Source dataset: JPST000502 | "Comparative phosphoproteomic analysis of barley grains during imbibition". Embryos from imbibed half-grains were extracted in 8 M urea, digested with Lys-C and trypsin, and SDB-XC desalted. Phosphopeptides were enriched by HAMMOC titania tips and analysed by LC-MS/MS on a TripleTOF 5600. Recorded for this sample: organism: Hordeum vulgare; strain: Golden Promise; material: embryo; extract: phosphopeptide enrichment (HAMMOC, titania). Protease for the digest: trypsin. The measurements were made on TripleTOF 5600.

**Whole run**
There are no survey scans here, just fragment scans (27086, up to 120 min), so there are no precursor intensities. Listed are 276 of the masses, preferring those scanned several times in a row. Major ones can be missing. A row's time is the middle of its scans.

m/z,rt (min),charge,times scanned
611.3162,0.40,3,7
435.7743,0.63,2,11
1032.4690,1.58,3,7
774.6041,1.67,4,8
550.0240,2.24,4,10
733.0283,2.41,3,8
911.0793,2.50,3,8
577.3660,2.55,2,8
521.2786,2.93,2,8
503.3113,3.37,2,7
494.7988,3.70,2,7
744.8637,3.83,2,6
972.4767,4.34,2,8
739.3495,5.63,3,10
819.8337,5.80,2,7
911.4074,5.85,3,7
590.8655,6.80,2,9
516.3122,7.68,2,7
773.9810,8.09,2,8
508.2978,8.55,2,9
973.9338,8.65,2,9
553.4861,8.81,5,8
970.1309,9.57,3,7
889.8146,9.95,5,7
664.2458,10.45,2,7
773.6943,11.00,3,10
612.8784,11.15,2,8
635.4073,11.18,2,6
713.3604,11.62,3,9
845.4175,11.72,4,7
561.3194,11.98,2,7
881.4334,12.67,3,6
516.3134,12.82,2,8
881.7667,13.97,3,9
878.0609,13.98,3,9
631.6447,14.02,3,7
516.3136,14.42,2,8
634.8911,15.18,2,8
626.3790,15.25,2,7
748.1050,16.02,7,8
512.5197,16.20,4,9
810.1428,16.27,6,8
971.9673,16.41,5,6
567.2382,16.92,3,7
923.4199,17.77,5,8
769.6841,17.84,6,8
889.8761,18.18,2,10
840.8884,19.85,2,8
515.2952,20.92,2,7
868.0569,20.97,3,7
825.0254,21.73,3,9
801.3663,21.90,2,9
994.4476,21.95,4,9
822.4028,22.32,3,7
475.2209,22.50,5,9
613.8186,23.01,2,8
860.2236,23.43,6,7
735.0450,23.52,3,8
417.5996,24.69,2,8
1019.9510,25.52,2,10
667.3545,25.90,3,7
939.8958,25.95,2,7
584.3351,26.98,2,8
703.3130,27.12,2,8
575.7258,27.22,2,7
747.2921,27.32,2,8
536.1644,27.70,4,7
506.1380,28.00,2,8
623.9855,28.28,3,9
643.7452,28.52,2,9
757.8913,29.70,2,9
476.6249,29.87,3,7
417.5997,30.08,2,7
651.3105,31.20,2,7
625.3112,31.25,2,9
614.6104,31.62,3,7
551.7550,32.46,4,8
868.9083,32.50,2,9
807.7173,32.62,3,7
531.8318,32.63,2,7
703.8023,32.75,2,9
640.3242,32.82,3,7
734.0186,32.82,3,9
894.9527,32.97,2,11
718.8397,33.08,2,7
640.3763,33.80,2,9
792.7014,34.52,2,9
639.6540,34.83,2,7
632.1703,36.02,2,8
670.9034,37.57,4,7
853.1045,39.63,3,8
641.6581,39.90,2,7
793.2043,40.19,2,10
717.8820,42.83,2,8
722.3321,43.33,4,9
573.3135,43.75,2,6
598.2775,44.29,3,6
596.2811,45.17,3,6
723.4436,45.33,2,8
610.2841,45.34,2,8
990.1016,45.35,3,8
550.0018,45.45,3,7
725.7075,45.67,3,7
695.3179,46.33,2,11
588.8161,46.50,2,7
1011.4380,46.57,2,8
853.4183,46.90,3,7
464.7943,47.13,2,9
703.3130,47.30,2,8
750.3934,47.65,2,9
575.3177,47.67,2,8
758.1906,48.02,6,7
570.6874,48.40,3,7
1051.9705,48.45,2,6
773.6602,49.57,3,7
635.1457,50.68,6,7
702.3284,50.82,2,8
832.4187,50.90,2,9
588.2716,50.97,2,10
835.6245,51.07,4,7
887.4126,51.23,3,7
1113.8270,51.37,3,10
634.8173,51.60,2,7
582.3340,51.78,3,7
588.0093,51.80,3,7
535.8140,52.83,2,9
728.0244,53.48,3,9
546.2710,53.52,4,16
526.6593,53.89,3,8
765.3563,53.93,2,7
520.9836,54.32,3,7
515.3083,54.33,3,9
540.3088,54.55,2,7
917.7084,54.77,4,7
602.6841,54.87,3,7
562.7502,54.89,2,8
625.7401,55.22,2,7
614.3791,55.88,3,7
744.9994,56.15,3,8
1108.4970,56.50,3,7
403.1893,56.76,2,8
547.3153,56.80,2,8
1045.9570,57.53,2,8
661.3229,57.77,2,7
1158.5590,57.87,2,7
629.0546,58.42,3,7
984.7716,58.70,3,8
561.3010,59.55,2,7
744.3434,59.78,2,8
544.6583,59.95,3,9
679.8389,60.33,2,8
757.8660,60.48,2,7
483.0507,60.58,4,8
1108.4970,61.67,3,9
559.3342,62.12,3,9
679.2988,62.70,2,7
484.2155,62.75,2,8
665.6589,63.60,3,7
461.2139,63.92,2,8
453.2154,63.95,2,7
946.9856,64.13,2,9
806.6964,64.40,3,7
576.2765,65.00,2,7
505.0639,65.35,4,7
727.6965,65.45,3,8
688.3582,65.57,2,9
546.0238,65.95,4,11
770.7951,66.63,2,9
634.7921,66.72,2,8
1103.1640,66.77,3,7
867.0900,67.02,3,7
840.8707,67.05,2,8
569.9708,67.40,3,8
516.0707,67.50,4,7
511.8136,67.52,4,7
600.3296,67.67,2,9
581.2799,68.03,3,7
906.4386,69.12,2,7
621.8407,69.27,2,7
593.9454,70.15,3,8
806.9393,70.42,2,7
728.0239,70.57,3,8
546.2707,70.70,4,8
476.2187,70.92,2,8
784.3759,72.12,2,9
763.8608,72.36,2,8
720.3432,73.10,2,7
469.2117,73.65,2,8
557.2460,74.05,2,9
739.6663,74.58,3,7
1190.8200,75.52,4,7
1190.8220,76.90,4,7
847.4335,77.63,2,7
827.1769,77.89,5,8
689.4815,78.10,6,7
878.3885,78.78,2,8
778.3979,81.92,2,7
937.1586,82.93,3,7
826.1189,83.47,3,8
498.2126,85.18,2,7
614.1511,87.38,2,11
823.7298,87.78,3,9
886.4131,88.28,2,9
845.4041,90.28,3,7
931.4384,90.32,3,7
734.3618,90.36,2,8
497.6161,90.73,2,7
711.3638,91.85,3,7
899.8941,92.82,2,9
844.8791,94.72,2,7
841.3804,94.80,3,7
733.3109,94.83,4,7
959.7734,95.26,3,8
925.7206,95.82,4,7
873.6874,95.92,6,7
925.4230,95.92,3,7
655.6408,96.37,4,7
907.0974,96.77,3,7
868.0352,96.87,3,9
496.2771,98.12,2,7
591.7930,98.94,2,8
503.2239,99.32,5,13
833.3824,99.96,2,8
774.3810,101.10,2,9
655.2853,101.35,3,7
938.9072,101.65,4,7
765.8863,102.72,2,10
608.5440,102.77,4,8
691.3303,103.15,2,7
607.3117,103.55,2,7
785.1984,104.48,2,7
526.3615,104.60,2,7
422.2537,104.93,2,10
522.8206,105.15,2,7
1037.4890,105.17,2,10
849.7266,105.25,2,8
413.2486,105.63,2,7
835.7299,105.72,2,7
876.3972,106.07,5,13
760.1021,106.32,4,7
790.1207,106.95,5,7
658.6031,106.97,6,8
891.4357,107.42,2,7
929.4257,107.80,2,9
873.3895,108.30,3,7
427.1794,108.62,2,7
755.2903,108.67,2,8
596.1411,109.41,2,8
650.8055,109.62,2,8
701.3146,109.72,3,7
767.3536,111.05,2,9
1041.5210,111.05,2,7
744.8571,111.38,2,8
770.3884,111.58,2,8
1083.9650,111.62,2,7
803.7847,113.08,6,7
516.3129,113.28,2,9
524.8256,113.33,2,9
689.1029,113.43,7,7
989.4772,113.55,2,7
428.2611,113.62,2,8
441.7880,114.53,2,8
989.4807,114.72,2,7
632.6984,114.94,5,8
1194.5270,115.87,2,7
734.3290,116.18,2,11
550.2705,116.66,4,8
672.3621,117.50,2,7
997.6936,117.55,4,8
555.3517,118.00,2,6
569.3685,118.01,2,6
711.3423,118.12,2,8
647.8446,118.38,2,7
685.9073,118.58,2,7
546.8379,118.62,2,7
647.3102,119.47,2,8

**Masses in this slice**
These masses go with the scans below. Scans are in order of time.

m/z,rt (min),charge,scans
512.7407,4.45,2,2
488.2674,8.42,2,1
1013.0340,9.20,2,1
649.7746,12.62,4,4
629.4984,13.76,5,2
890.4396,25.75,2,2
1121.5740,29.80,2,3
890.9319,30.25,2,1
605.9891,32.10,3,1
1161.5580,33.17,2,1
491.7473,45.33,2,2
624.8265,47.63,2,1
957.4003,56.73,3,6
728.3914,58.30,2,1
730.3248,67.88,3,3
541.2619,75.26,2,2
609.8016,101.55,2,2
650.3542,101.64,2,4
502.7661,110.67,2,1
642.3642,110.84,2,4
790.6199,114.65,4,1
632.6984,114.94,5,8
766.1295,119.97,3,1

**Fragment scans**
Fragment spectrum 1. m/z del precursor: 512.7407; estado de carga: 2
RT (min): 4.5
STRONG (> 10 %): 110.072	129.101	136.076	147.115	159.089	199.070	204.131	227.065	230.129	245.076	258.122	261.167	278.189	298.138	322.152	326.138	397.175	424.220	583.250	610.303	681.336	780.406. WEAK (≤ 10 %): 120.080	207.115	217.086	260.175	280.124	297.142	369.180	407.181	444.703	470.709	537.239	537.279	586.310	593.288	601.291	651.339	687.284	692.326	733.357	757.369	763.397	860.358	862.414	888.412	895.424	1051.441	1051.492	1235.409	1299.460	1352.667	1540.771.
Labelled peaks: y1-H2O at 129.101, imm Y at 136.076, y1 at 147.115, imm W at 159.089, y2 at 204.131, a2 at 217.086, b2-H2O at 227.065, int. AW-CO at 230.129, b2 at 245.076, int. AW at 258.122, y5-NH3++ at 297.142, b3-H2O at 326.138, b4-H2O at 397.175, y4 at 424.220, b5-H2O at 583.250, y5 at 610.303, y6 at 681.336, y7 at 780.406, b8-H2O at 860.358, y8 at 895.424
Call: EDVAWYGGK
Estimated probability: 99%

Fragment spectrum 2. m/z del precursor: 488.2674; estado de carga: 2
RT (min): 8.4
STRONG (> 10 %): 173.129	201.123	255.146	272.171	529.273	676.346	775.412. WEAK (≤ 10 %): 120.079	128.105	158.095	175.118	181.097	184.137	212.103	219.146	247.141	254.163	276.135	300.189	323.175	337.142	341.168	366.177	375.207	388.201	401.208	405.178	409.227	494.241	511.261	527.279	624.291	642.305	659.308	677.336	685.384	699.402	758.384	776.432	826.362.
Labelled peaks: imm F at 120.079, y1-NH3 at 158.095, a2 at 173.129, y1 at 175.118, b2 at 201.123, int. VF at 247.141, y2-NH3 at 255.146, y2 at 272.171, int. FQ at 276.135, b3 at 300.189, y6++ at 388.201, y3 at 401.208, int. FQE at 405.178, y4-H2O at 511.261, y4 at 529.273, y5-NH3 at 659.308, y5 at 676.346, y6-NH3 at 758.384, y6 at 775.412
Call: SIVFQEPR
Estimated probability: 99%

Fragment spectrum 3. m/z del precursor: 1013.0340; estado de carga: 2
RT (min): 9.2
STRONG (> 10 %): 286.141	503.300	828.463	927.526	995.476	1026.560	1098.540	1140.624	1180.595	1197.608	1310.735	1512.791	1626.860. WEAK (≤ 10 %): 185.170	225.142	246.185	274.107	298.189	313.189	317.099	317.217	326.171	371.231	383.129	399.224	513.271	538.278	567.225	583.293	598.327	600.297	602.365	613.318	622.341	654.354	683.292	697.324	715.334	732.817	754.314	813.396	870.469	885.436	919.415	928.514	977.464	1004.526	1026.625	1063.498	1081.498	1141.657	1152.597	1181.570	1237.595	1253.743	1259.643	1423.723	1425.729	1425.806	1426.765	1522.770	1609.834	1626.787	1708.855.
Labelled peaks: y2 at 246.185, b3 at 286.141, int. NVV at 313.189, y3 at 317.217, int. VPE at 326.171, a4 at 371.231, b4 at 399.224, y4 at 503.300, b5 at 513.271, b6 at 600.297, y5 at 602.365, b7-H2O at 697.324, b7 at 715.334, y7 at 828.463, y16++ at 870.469, b9 at 885.436, y8 at 927.526, prec-NH3++ at 1004.526, b11-NH3 at 1081.498, b11 at 1098.540, y10 at 1140.624, b12-NH3 at 1180.595, b12 at 1197.608, y11 at 1253.743, y12 at 1310.735, b14 at 1423.723, y14 at 1512.791, b15 at 1522.770, y15-NH3 at 1609.834, y15 at 1626.860, b16 at 1708.855
Call: DAVINSDGLNVVPEVWAVK
Estimated probability: 99%

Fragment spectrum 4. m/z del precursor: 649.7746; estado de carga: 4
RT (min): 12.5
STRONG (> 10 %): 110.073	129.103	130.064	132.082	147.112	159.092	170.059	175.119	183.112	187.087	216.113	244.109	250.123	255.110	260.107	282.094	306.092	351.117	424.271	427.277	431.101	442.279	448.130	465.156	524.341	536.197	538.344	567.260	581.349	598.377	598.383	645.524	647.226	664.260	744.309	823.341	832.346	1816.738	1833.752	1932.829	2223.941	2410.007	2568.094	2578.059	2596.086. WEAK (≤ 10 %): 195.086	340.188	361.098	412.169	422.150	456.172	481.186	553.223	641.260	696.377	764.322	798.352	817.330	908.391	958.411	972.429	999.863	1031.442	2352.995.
Labelled peaks: y1-H2O at 129.103, y1 at 147.112, imm W at 159.092, prec-NH3++++ at 645.524, y18 at 2410.007
Call: WYDFDDRC(+305.07)VSGLENEDSIK
Estimated probability: 25%

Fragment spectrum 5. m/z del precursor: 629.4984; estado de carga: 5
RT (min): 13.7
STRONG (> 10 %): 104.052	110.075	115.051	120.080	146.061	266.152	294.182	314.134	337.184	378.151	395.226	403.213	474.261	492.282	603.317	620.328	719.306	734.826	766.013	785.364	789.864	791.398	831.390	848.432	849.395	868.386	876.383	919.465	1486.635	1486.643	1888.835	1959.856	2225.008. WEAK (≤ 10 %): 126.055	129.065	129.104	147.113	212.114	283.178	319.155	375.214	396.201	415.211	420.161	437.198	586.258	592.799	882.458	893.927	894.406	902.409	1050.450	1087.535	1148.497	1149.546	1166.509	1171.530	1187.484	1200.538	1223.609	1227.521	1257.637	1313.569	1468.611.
Labelled peaks: imm M at 104.052, int. GG at 115.051, imm F at 120.080, int. AG at 129.065, a1 at 146.061, y1 at 147.113, int. PPA at 266.152, y2 at 294.182, b3 at 378.151, y3 at 395.226, y7++ at 396.201, y4 at 492.282, y12++ at 592.799, y5-NH3 at 603.317, b6 at 719.306, b22+++ at 766.013, y7 at 791.398, y8-NH3 at 831.390, y8 at 848.432, b16++ at 876.383, y9 at 919.465, b9 at 1050.450, y11 at 1087.535, b10 at 1187.484, b13-H2O at 1468.611, b13 at 1486.635, b17 at 1888.835, b18 at 1959.856, b21 at 2225.008
Call: (+42.01)-MFGFGHHGHHGQNPPAHAPPAAGGNQPTFK
Estimated probability: 99%

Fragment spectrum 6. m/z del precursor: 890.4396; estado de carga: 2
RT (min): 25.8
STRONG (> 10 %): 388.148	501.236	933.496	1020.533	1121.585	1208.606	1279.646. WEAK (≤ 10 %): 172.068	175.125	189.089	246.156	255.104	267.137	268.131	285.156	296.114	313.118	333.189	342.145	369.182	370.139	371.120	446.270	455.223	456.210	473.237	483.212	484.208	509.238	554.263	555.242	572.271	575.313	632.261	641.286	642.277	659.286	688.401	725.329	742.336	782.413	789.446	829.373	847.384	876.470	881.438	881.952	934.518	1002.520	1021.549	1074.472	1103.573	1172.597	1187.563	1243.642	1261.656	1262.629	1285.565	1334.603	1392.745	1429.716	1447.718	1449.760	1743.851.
Labelled peaks: a2 at 189.089, y2 at 246.156, int. NGI at 285.156, b3-H2O at 313.118, y3 at 333.189, b4-H2O at 370.139, b4-NH3 at 371.120, b4 at 388.148, y4 at 446.270, a5 at 473.237, b5-H2O at 483.212, b5-NH3 at 484.208, b5 at 501.236, b6-H2O at 554.263, b6-NH3 at 555.242, b6 at 572.271, y5 at 575.313, b7-H2O at 641.286, b7-NH3 at 642.277, b7 at 659.286, y6 at 688.401, b8-H2O at 742.336, y16++ at 782.413, y7 at 789.446, b9-H2O at 829.373, b9 at 847.384, y8 at 876.470, prec-H2O++ at 881.438, y9 at 933.496, y10-H2O at 1002.520, y10 at 1020.533, b12-H2O at 1074.472, y11-H2O at 1103.573, y11 at 1121.585, b13-H2O at 1187.563, y12 at 1208.606, y13-H2O at 1261.656, y13-NH3 at 1262.629, y13 at 1279.646, b14 at 1334.603, y14 at 1392.745, b15 at 1447.718, y15 at 1449.760
Call: DTNGIASTSGSTIELSAR
Estimated probability: 99%

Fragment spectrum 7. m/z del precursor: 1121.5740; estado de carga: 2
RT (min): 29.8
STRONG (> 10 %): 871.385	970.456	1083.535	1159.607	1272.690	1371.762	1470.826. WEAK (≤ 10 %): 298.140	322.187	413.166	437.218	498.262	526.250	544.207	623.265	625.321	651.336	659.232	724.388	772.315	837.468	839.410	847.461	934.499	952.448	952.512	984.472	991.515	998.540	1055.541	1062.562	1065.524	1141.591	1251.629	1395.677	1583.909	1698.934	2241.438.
Labelled peaks: int. PEA at 298.140, y2 at 322.187, int. PEAD at 413.166, y3 at 437.218, int. PEADI at 526.250, b5 at 544.207, int. PEADIV at 625.321, y5 at 651.336, b6 at 659.232, b7 at 772.315, y7 at 847.461, b8 at 871.385, y8 at 934.499, b9-H2O at 952.448, b9 at 970.456, y9 at 991.515, y19++ at 998.540, y20-NH3++ at 1055.541, y10 at 1062.562, b10-H2O at 1065.524, b10 at 1083.535, y11-H2O at 1141.591, y11 at 1159.607, b12 at 1251.629, y12 at 1272.690, y13 at 1371.762, b14 at 1395.677, y14 at 1470.826, y15 at 1583.909, y16 at 1698.934
Call: DMPEADIVVLPAGSPVTLDFR
Estimated probability: 99%

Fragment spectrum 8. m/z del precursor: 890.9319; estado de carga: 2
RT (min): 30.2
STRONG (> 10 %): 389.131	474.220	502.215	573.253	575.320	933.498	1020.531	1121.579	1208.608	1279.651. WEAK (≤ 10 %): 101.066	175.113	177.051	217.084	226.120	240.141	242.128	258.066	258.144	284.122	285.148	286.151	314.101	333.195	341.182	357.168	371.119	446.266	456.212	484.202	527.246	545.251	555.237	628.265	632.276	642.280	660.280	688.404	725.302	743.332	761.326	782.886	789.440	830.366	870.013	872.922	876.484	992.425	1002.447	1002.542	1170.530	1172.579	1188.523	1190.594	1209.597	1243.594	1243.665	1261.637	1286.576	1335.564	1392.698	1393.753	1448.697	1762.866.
Compared with scan 6, this peptide measures about 0.98 Da heavier. Shared peaks include scan 6's y6, y7, y8, y9, y10, y11, y12 and y13. Moved by the same mass: that scan's b4 to 389.131, b5 to 502.215, b6 to 573.253, b7 to 660.280, b15 to 1448.697.
Labelled peaks: b2 at 217.084, b3-H2O at 314.101, b4-H2O at 371.119, b4 at 389.131, y4 at 446.266, a5 at 474.220, b5-H2O at 484.202, b5 at 502.215, b6-H2O at 555.237, b6 at 573.253, y5 at 575.320, b7-H2O at 642.280, b7 at 660.280, y6 at 688.404, b8-H2O at 743.332, b8 at 761.326, y16++ at 782.886, y7 at 789.440, b9-H2O at 830.366, y8 at 876.484, y9 at 933.498, b11 at 992.425, y10 at 1020.531, y11 at 1121.579, b13-H2O at 1188.523, y12-H2O at 1190.594, y12 at 1208.608, y13-H2O at 1261.637, y13 at 1279.651, b15 at 1448.697
Call: DTN(+0.98)GIASTSGSTIELSAR
Estimated probability: 99%

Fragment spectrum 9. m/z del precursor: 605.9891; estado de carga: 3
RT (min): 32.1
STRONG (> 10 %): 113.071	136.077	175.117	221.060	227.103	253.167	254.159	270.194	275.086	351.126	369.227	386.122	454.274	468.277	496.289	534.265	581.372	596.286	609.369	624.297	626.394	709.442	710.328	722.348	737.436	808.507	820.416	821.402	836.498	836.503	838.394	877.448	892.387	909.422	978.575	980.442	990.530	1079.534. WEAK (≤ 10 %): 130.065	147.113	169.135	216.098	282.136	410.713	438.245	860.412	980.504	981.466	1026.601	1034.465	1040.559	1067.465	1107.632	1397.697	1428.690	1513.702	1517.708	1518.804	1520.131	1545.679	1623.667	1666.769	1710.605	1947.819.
Labelled peaks: y1 at 147.113, int. PE at 227.103, b2-NH3 at 253.167, b2 at 270.194, b8++ at 454.274, b4 at 496.289, y4 at 596.286, b5 at 609.369, a6 at 709.442, y5 at 710.328, b6 at 737.436, a7 at 808.507, b7 at 836.498, y6 at 838.394, y7-NH3 at 892.387, y7 at 909.422, b9 at 978.575, y9 at 1079.534
Call: LRPEIQVAAQNC(+57.02)W(+3.99)VK
Estimated probability: 90%

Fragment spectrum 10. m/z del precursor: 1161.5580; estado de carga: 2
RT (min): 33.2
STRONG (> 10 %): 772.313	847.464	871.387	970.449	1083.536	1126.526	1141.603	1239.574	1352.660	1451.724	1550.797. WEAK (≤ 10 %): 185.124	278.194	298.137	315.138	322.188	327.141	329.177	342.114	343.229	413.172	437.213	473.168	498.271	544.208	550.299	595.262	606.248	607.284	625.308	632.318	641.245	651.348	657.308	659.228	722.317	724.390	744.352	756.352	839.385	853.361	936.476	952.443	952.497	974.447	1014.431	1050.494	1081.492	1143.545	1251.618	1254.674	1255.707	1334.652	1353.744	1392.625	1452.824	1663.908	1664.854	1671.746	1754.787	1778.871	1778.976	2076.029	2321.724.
Relative to scan 7, this peptide measures about 79.97 Da heavier. The peaks in common include scan 7's b8, b9, b10, b12, y2, y3, y5 and y7. Shifted by that mass: that scan's y11 to 1239.574, y12 to 1352.660, y13 to 1451.724, y14 to 1550.797, y15 to 1663.908.
Labelled peaks: int. PEA at 298.137, y2 at 322.188, y3 at 437.213, b4 at 473.168, b5 at 544.208, y4 at 550.299, y5 at 651.348, b6 at 659.228, b7 at 772.313, y7 at 847.464, b8-H2O at 853.361, b8 at 871.387, b9-H2O at 952.443, b9 at 970.449, b10 at 1083.536, y11-H3PO4 at 1141.603, y11 at 1239.574, b12 at 1251.618, y12-H3PO4 at 1254.674, y12-H2O at 1334.652, y12 at 1352.660, y13-H3PO4 at 1353.744, y13 at 1451.724, y14-H3PO4 at 1452.824, y14 at 1550.797, y15 at 1663.908, b16 at 1671.746, b17-H2O at 1754.787, y19 at 2076.029
Call: DMPEADIVVLPAGS(+79.97)PVTLDFR
Estimated probability: 99%

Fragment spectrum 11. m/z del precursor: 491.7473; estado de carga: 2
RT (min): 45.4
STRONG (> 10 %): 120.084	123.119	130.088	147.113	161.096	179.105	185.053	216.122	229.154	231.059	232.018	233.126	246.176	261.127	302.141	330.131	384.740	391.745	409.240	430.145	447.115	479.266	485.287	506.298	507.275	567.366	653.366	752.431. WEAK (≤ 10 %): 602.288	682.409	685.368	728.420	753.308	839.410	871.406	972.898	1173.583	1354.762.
Labelled peaks: imm F at 120.084, y1-NH3 at 130.088, y1 at 147.113, y2-NH3 at 229.154, b2 at 231.059, y2 at 246.176, b3 at 330.131, y3 at 409.240, y4 at 506.298, y5 at 653.366, y6 at 752.431
Call: DDVFPYVK
Estimated probability: 99%

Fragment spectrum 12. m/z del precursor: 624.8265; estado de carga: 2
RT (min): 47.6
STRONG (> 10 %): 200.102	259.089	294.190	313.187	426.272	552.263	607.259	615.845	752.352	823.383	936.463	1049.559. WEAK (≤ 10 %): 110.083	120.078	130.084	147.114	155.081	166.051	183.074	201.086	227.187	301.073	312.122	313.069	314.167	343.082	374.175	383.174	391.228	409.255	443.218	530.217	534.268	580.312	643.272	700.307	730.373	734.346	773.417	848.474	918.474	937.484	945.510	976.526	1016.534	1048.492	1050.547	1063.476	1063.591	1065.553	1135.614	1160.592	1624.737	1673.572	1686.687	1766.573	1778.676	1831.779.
Labelled peaks: imm F at 120.078, y1-NH3 at 130.084, y1 at 147.114, b2-NH3 at 183.074, b2 at 200.102, int. AE at 201.086, b3 at 313.187, b4 at 426.272, y4 at 552.263, y10-H2O++ at 580.312, y6-H2O at 734.346, y6 at 752.352, y7 at 823.383, y8-H2O at 918.474, y8 at 936.463, y9 at 1049.559, y10-NH3 at 1160.592
Call: AQIIAEAEEFK
Estimated probability: 98%

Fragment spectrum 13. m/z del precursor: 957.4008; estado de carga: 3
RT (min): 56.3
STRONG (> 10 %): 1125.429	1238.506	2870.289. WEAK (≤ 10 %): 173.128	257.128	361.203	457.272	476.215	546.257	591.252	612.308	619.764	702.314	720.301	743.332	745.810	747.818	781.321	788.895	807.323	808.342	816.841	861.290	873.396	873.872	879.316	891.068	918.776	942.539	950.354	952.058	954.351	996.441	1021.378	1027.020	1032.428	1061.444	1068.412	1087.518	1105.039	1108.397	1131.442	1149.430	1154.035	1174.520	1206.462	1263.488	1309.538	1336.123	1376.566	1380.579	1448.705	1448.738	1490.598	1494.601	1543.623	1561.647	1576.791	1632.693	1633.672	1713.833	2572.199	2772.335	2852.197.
Labelled peaks: nothing assigned
Call: no reliable match

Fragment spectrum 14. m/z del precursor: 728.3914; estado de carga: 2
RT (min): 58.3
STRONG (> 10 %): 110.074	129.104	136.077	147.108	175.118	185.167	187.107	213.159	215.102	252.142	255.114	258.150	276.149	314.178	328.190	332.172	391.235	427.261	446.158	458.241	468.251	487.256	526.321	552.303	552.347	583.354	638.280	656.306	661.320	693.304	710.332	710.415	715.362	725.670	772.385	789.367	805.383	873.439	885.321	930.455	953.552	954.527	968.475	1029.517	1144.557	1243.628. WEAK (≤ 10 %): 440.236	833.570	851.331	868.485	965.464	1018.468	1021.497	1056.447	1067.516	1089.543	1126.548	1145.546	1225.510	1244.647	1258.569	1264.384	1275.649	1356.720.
Labelled peaks: imm Y at 136.077, a2 at 185.167, int. VD-CO at 187.107, b2 at 213.159, int. VD at 215.102, y2-H2O at 258.150, b4 at 427.261, b5 at 526.321, y4 at 552.303, b6 at 583.354, y5 at 715.362, y6 at 772.385, y7 at 873.439, y8 at 930.455, y9 at 1029.517, y10-H2O at 1126.548, y10 at 1144.557, y11 at 1243.628, y12 at 1356.720
Call: VLVDVGTGYYIEK
Estimated probability: 99%

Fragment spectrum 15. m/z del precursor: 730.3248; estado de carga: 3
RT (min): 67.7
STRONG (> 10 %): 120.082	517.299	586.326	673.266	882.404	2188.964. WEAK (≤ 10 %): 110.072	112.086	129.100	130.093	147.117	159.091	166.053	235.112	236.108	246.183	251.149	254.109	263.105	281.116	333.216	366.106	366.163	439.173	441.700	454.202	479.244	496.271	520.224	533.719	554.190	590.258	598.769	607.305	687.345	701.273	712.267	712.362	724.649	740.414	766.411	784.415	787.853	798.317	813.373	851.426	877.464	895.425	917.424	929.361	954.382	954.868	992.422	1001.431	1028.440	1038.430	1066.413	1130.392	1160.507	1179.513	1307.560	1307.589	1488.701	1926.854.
Labelled peaks: imm H at 110.072, imm F at 120.082, imm W at 159.091, a2 at 235.112, y2 at 246.183, b2 at 263.105, y3 at 333.216, int. PTS(+79.97) at 366.106, int. HPM at 366.163, int. WDH at 439.173, y8++ at 441.700, int. PMHL at 479.244, y5 at 517.299, b8++ at 533.719, y6-H3PO4 at 586.326, b9++ at 590.258, int. PMHLQ at 607.305, b5 at 701.273, prec-NH3+++ at 724.649, y8-H3PO4 at 784.415, b13-H3PO4++ at 787.853, b6 at 798.317, y14++ at 813.373, y8 at 882.404, b7 at 929.361, a8 at 1038.430, b8 at 1066.413, b9 at 1179.513, b10 at 1307.560, y13 at 1488.701, y16 at 1926.854, prec at 2188.964
Call: FDWDHPMHLQPTS(+79.97)PSSVK
Estimated probability: 95%

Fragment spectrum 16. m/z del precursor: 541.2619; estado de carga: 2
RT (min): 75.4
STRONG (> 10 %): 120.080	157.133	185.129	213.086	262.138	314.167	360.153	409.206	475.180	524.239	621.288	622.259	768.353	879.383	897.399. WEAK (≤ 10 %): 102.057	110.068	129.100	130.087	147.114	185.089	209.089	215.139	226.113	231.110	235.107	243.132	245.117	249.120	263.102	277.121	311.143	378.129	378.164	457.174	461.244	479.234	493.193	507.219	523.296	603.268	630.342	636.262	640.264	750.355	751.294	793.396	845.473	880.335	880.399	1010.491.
Labelled peaks: imm F at 120.080, y1-NH3 at 130.087, y1 at 147.114, a2 at 157.133, b2 at 185.129, int. PD at 213.086, int. LE-CO at 215.139, int. DF-CO at 235.107, int. LE at 243.132, y2-NH3 at 245.117, y2 at 262.138, int. DF at 263.102, y5++ at 311.143, b3 at 314.167, int. FPD at 360.153, int. DFD at 378.129, y3 at 409.206, b4 at 461.244, int. PDFD at 475.180, y4-NH3 at 507.219, y4 at 524.239, y5-H2O at 603.268, y5 at 621.288, y6-H2O at 750.355, y6 at 768.353, y7-H2O at 879.383, y7 at 897.399, y8 at 1010.491
Call: ALEFPDFDK
Estimated probability: 99%

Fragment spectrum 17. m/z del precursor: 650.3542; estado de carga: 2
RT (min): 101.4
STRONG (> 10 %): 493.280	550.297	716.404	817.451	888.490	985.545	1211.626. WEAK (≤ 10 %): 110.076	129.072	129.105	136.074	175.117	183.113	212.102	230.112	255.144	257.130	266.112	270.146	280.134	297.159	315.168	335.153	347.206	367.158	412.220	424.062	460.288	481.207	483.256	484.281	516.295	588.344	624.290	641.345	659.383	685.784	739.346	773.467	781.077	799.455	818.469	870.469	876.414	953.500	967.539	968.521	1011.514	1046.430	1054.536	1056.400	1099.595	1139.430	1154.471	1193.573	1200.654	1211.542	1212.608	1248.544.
Labelled peaks: y1 at 175.117, b2-H2O at 183.113, int. NP at 212.102, int. ATG at 230.112, int. PAT at 270.146, b3-H2O at 297.159, b3 at 315.168, y3 at 347.206, b4 at 412.220, y4 at 460.288, b5 at 483.256, y10++ at 493.280, y11++ at 550.297, y5 at 588.344, b7-NH3 at 624.290, prec-H2O++ at 641.345, y6 at 659.383, y7 at 716.404, y8-H2O at 799.455, y8 at 817.451, y9-H2O at 870.469, y9 at 888.490, b10 at 953.500, y10-H2O at 967.539, y10-NH3 at 968.521, y10 at 985.545, b11 at 1054.536, y11 at 1099.595, y12 at 1200.654
Call: VTNPATGAQITAR
Estimated probability: 99%

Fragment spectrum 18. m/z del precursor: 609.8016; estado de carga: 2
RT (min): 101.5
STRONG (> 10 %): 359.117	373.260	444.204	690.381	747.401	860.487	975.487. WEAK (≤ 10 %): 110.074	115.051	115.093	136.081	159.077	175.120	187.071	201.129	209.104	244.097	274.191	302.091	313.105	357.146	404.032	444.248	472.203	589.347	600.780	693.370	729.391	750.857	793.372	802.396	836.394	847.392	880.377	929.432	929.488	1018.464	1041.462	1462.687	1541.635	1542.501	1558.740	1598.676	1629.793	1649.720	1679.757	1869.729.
Labelled peaks: b2 at 115.051, int. GT at 159.077, y1 at 175.120, int. GE at 187.071, b3 at 244.097, y2 at 274.191, b4 at 359.117, y3 at 373.260, b5 at 472.203, y6 at 690.381, y7-H2O at 729.391, y7 at 747.401, y8 at 860.487
Call: GGEDIGTTDVVR
Estimated probability: 99%

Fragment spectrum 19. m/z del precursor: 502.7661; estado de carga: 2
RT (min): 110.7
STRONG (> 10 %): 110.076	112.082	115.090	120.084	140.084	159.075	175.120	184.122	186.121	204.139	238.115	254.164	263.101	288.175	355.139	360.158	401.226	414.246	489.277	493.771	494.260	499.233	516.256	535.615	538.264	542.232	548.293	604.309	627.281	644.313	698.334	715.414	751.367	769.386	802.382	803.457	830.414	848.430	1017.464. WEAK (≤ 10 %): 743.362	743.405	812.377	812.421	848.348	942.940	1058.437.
Labelled peaks: imm F at 120.084, y1 at 175.120, b2 at 254.164, int. FD at 263.101, b3 at 401.226, y4 at 489.277, prec-H2O++ at 493.771, prec-NH3++ at 494.260, b4-NH3 at 499.233, b4 at 516.256, y5 at 604.309, b5-NH3 at 627.281, b5 at 644.313, y6 at 751.367, b7 at 830.414, y7 at 848.430
Call: RPFDQVSR
Estimated probability: 99%

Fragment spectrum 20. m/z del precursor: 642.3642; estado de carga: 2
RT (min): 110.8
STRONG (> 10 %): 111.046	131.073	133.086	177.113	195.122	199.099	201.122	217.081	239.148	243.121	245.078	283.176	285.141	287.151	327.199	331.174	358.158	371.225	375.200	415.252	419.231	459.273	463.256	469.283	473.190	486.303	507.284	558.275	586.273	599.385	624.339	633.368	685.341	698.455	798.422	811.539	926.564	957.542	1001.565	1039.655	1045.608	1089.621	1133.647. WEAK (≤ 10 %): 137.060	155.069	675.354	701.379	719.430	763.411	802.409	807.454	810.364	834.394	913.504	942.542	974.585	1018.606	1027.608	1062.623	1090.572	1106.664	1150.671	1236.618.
Labelled peaks: a2 at 217.081, b2 at 245.078, b3 at 358.158, y4-NH3 at 469.283, b4 at 473.190, y4 at 486.303, a5 at 558.275, b5 at 586.273, y5 at 599.385, prec-H2O++ at 633.368, b6 at 685.341, y6 at 698.455, b7 at 798.422, y7 at 811.539, y8 at 926.564, y9 at 1039.655, y10-H2O at 1150.671
Call: DELDIVIPTIR
Estimated probability: 99%

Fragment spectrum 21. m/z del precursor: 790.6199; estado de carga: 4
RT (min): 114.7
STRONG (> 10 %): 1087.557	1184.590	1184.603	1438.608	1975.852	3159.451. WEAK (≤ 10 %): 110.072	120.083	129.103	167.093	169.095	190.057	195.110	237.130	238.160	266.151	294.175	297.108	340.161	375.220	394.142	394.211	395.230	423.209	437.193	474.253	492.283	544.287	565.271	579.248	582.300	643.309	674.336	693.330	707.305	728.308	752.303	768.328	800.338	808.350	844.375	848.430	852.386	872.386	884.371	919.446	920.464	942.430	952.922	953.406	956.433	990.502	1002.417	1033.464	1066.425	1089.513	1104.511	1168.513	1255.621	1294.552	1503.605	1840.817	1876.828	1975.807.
Relative to scan 5, the neutral mass is about 15.99 Da heavier. The peaks in common include scan 5's y3, y4, y8, y9 and y11. Moved by the same mass, divided by the ion's charge: scan 5's b3 to 394.142, b9 to 1066.425, b16++ to 884.371, b18 to 1975.852.
Labelled peaks: imm H at 110.072, imm F at 120.083, y1-H2O at 129.103, b1 at 190.057, int. PPA at 266.151, int. QNP at 340.161, b3 at 394.142, int. PPAAG at 394.211, y3 at 395.230, int. HGQN at 437.193, y4 at 492.283, y11++ at 544.287, b14++ at 800.338, b7-CH4SO at 808.350, y8 at 848.430, b16++ at 884.371, y9 at 919.446, b17++ at 952.922, y10 at 990.502, b9 at 1066.425, y11 at 1087.557, y12 at 1184.603, y13 at 1255.621, b13-CH4SO at 1438.608, b17-CH4SO at 1840.817, b18 at 1975.852, prec at 3159.451
Call: (+42.01)-M(+15.99)FGFGHHGHHGQNPPAHAPPAAGGNQPTFK
Estimated probability: 90%

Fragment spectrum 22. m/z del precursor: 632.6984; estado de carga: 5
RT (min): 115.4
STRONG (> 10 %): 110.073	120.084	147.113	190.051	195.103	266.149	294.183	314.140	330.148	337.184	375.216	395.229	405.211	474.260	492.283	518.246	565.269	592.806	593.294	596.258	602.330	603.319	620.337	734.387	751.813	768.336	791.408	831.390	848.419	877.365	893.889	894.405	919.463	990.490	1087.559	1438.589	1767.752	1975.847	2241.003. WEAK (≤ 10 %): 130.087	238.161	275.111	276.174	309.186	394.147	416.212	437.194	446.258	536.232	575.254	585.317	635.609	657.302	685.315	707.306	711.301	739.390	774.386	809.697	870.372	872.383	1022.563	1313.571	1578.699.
The same neutral mass as scan 21, in a different charge state. The peaks in common include that scan's b3, b18, y3, y4, y8, y9, y10 and y11.
Labelled peaks: imm H at 110.073, y1-NH3 at 130.087, y1 at 147.113, b1 at 190.051, int. PPA at 266.149, y2 at 294.183, int. APPA at 337.184, b3 at 394.147, y3 at 395.229, y8-NH3++ at 416.212, y4 at 492.283, y12++ at 592.806, y5-H2O at 602.330, y5-NH3 at 603.319, y5 at 620.337, b17+++ at 635.609, y6 at 734.387, b13++ at 751.813, y7-NH3 at 774.386, y7 at 791.408, y8-NH3 at 831.390, y8 at 848.419, y9 at 919.463, y10 at 990.490, y11 at 1087.559, b16 at 1767.752, b18 at 1975.847, b21 at 2241.003
Call: (+42.01)-M(+15.99)FGFGHHGHHGQNPPAHAPPAAGGNQPTFK
Estimated probability: 99%

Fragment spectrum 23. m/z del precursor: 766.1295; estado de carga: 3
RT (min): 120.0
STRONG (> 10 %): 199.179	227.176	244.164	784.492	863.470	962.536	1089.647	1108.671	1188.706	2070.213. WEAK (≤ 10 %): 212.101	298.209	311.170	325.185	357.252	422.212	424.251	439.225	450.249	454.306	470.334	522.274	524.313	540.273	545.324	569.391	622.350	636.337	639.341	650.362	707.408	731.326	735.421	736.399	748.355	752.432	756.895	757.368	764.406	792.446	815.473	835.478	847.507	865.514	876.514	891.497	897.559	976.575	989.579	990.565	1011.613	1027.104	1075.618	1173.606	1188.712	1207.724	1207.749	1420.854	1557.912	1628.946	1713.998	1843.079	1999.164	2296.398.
Labelled peaks: a2 at 199.179, int. PN at 212.101, b2 at 227.176, y2 at 244.164, b3 at 298.209, int. VPN at 311.170, int. PNI at 325.185, y3 at 357.252, b5 at 454.306, y4 at 470.334, int. PNINT at 540.273, b12++ at 545.324, y5 at 569.391, int. PNINTV at 639.341, y7 at 784.492, b9 at 876.514, y8 at 897.559, b11 at 990.565, y9 at 1011.613, b21++ at 1027.104, b22++ at 1075.618, b12 at 1089.647, y10 at 1108.671, b13 at 1188.712, y11 at 1207.749, y14 at 1420.854, y15 at 1557.912, y16 at 1628.946, y18 at 1843.079, y20 at 1999.164, y21 at 2070.213
Call: LLAGVTIAHGGVVPNINTVLLPK
Estimated probability: 99%

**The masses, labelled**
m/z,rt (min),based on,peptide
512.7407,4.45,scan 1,EDVAWYGGK
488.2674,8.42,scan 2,SIVFQEPR
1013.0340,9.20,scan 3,DAVINSDGLNVVPEVWAVK
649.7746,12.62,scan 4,WYDFDDRC(+305.07)VSGLENEDSIK (only a guess)
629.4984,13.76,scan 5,(+42.01)-MFGFGHHGHHGQNPPAHAPPAAGGNQPTFK
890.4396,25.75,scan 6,DTNGIASTSGSTIELSAR
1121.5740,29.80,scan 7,DMPEADIVVLPAGSPVTLDFR
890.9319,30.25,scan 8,DTN(+0.98)GIASTSGSTIELSAR
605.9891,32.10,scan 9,LRPEIQVAAQNC(+57.02)W(+3.99)VK
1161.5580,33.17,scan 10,DMPEADIVVLPAGS(+79.97)PVTLDFR
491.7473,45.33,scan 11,DDVFPYVK
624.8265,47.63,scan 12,AQIIAEAEEFK
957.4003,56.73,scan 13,no label
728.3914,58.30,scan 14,VLVDVGTGYYIEK
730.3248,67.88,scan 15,FDWDHPMHLQPTS(+79.97)PSSVK
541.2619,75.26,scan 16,ALEFPDFDK
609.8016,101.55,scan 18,GGEDIGTTDVVR
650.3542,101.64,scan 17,VTNPATGAQITAR
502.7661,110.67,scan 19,RPFDQVSR
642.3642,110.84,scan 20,DELDIVIPTIR
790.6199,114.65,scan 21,(+42.01)-M(+15.99)FGFGHHGHHGQNPPAHAPPAAGGNQPTFK
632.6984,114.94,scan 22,(+42.01)-M(+15.99)FGFGHHGHHGQNPPAHAPPAAGGNQPTFK
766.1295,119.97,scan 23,LLAGVTIAHGGVVPNINTVLLPK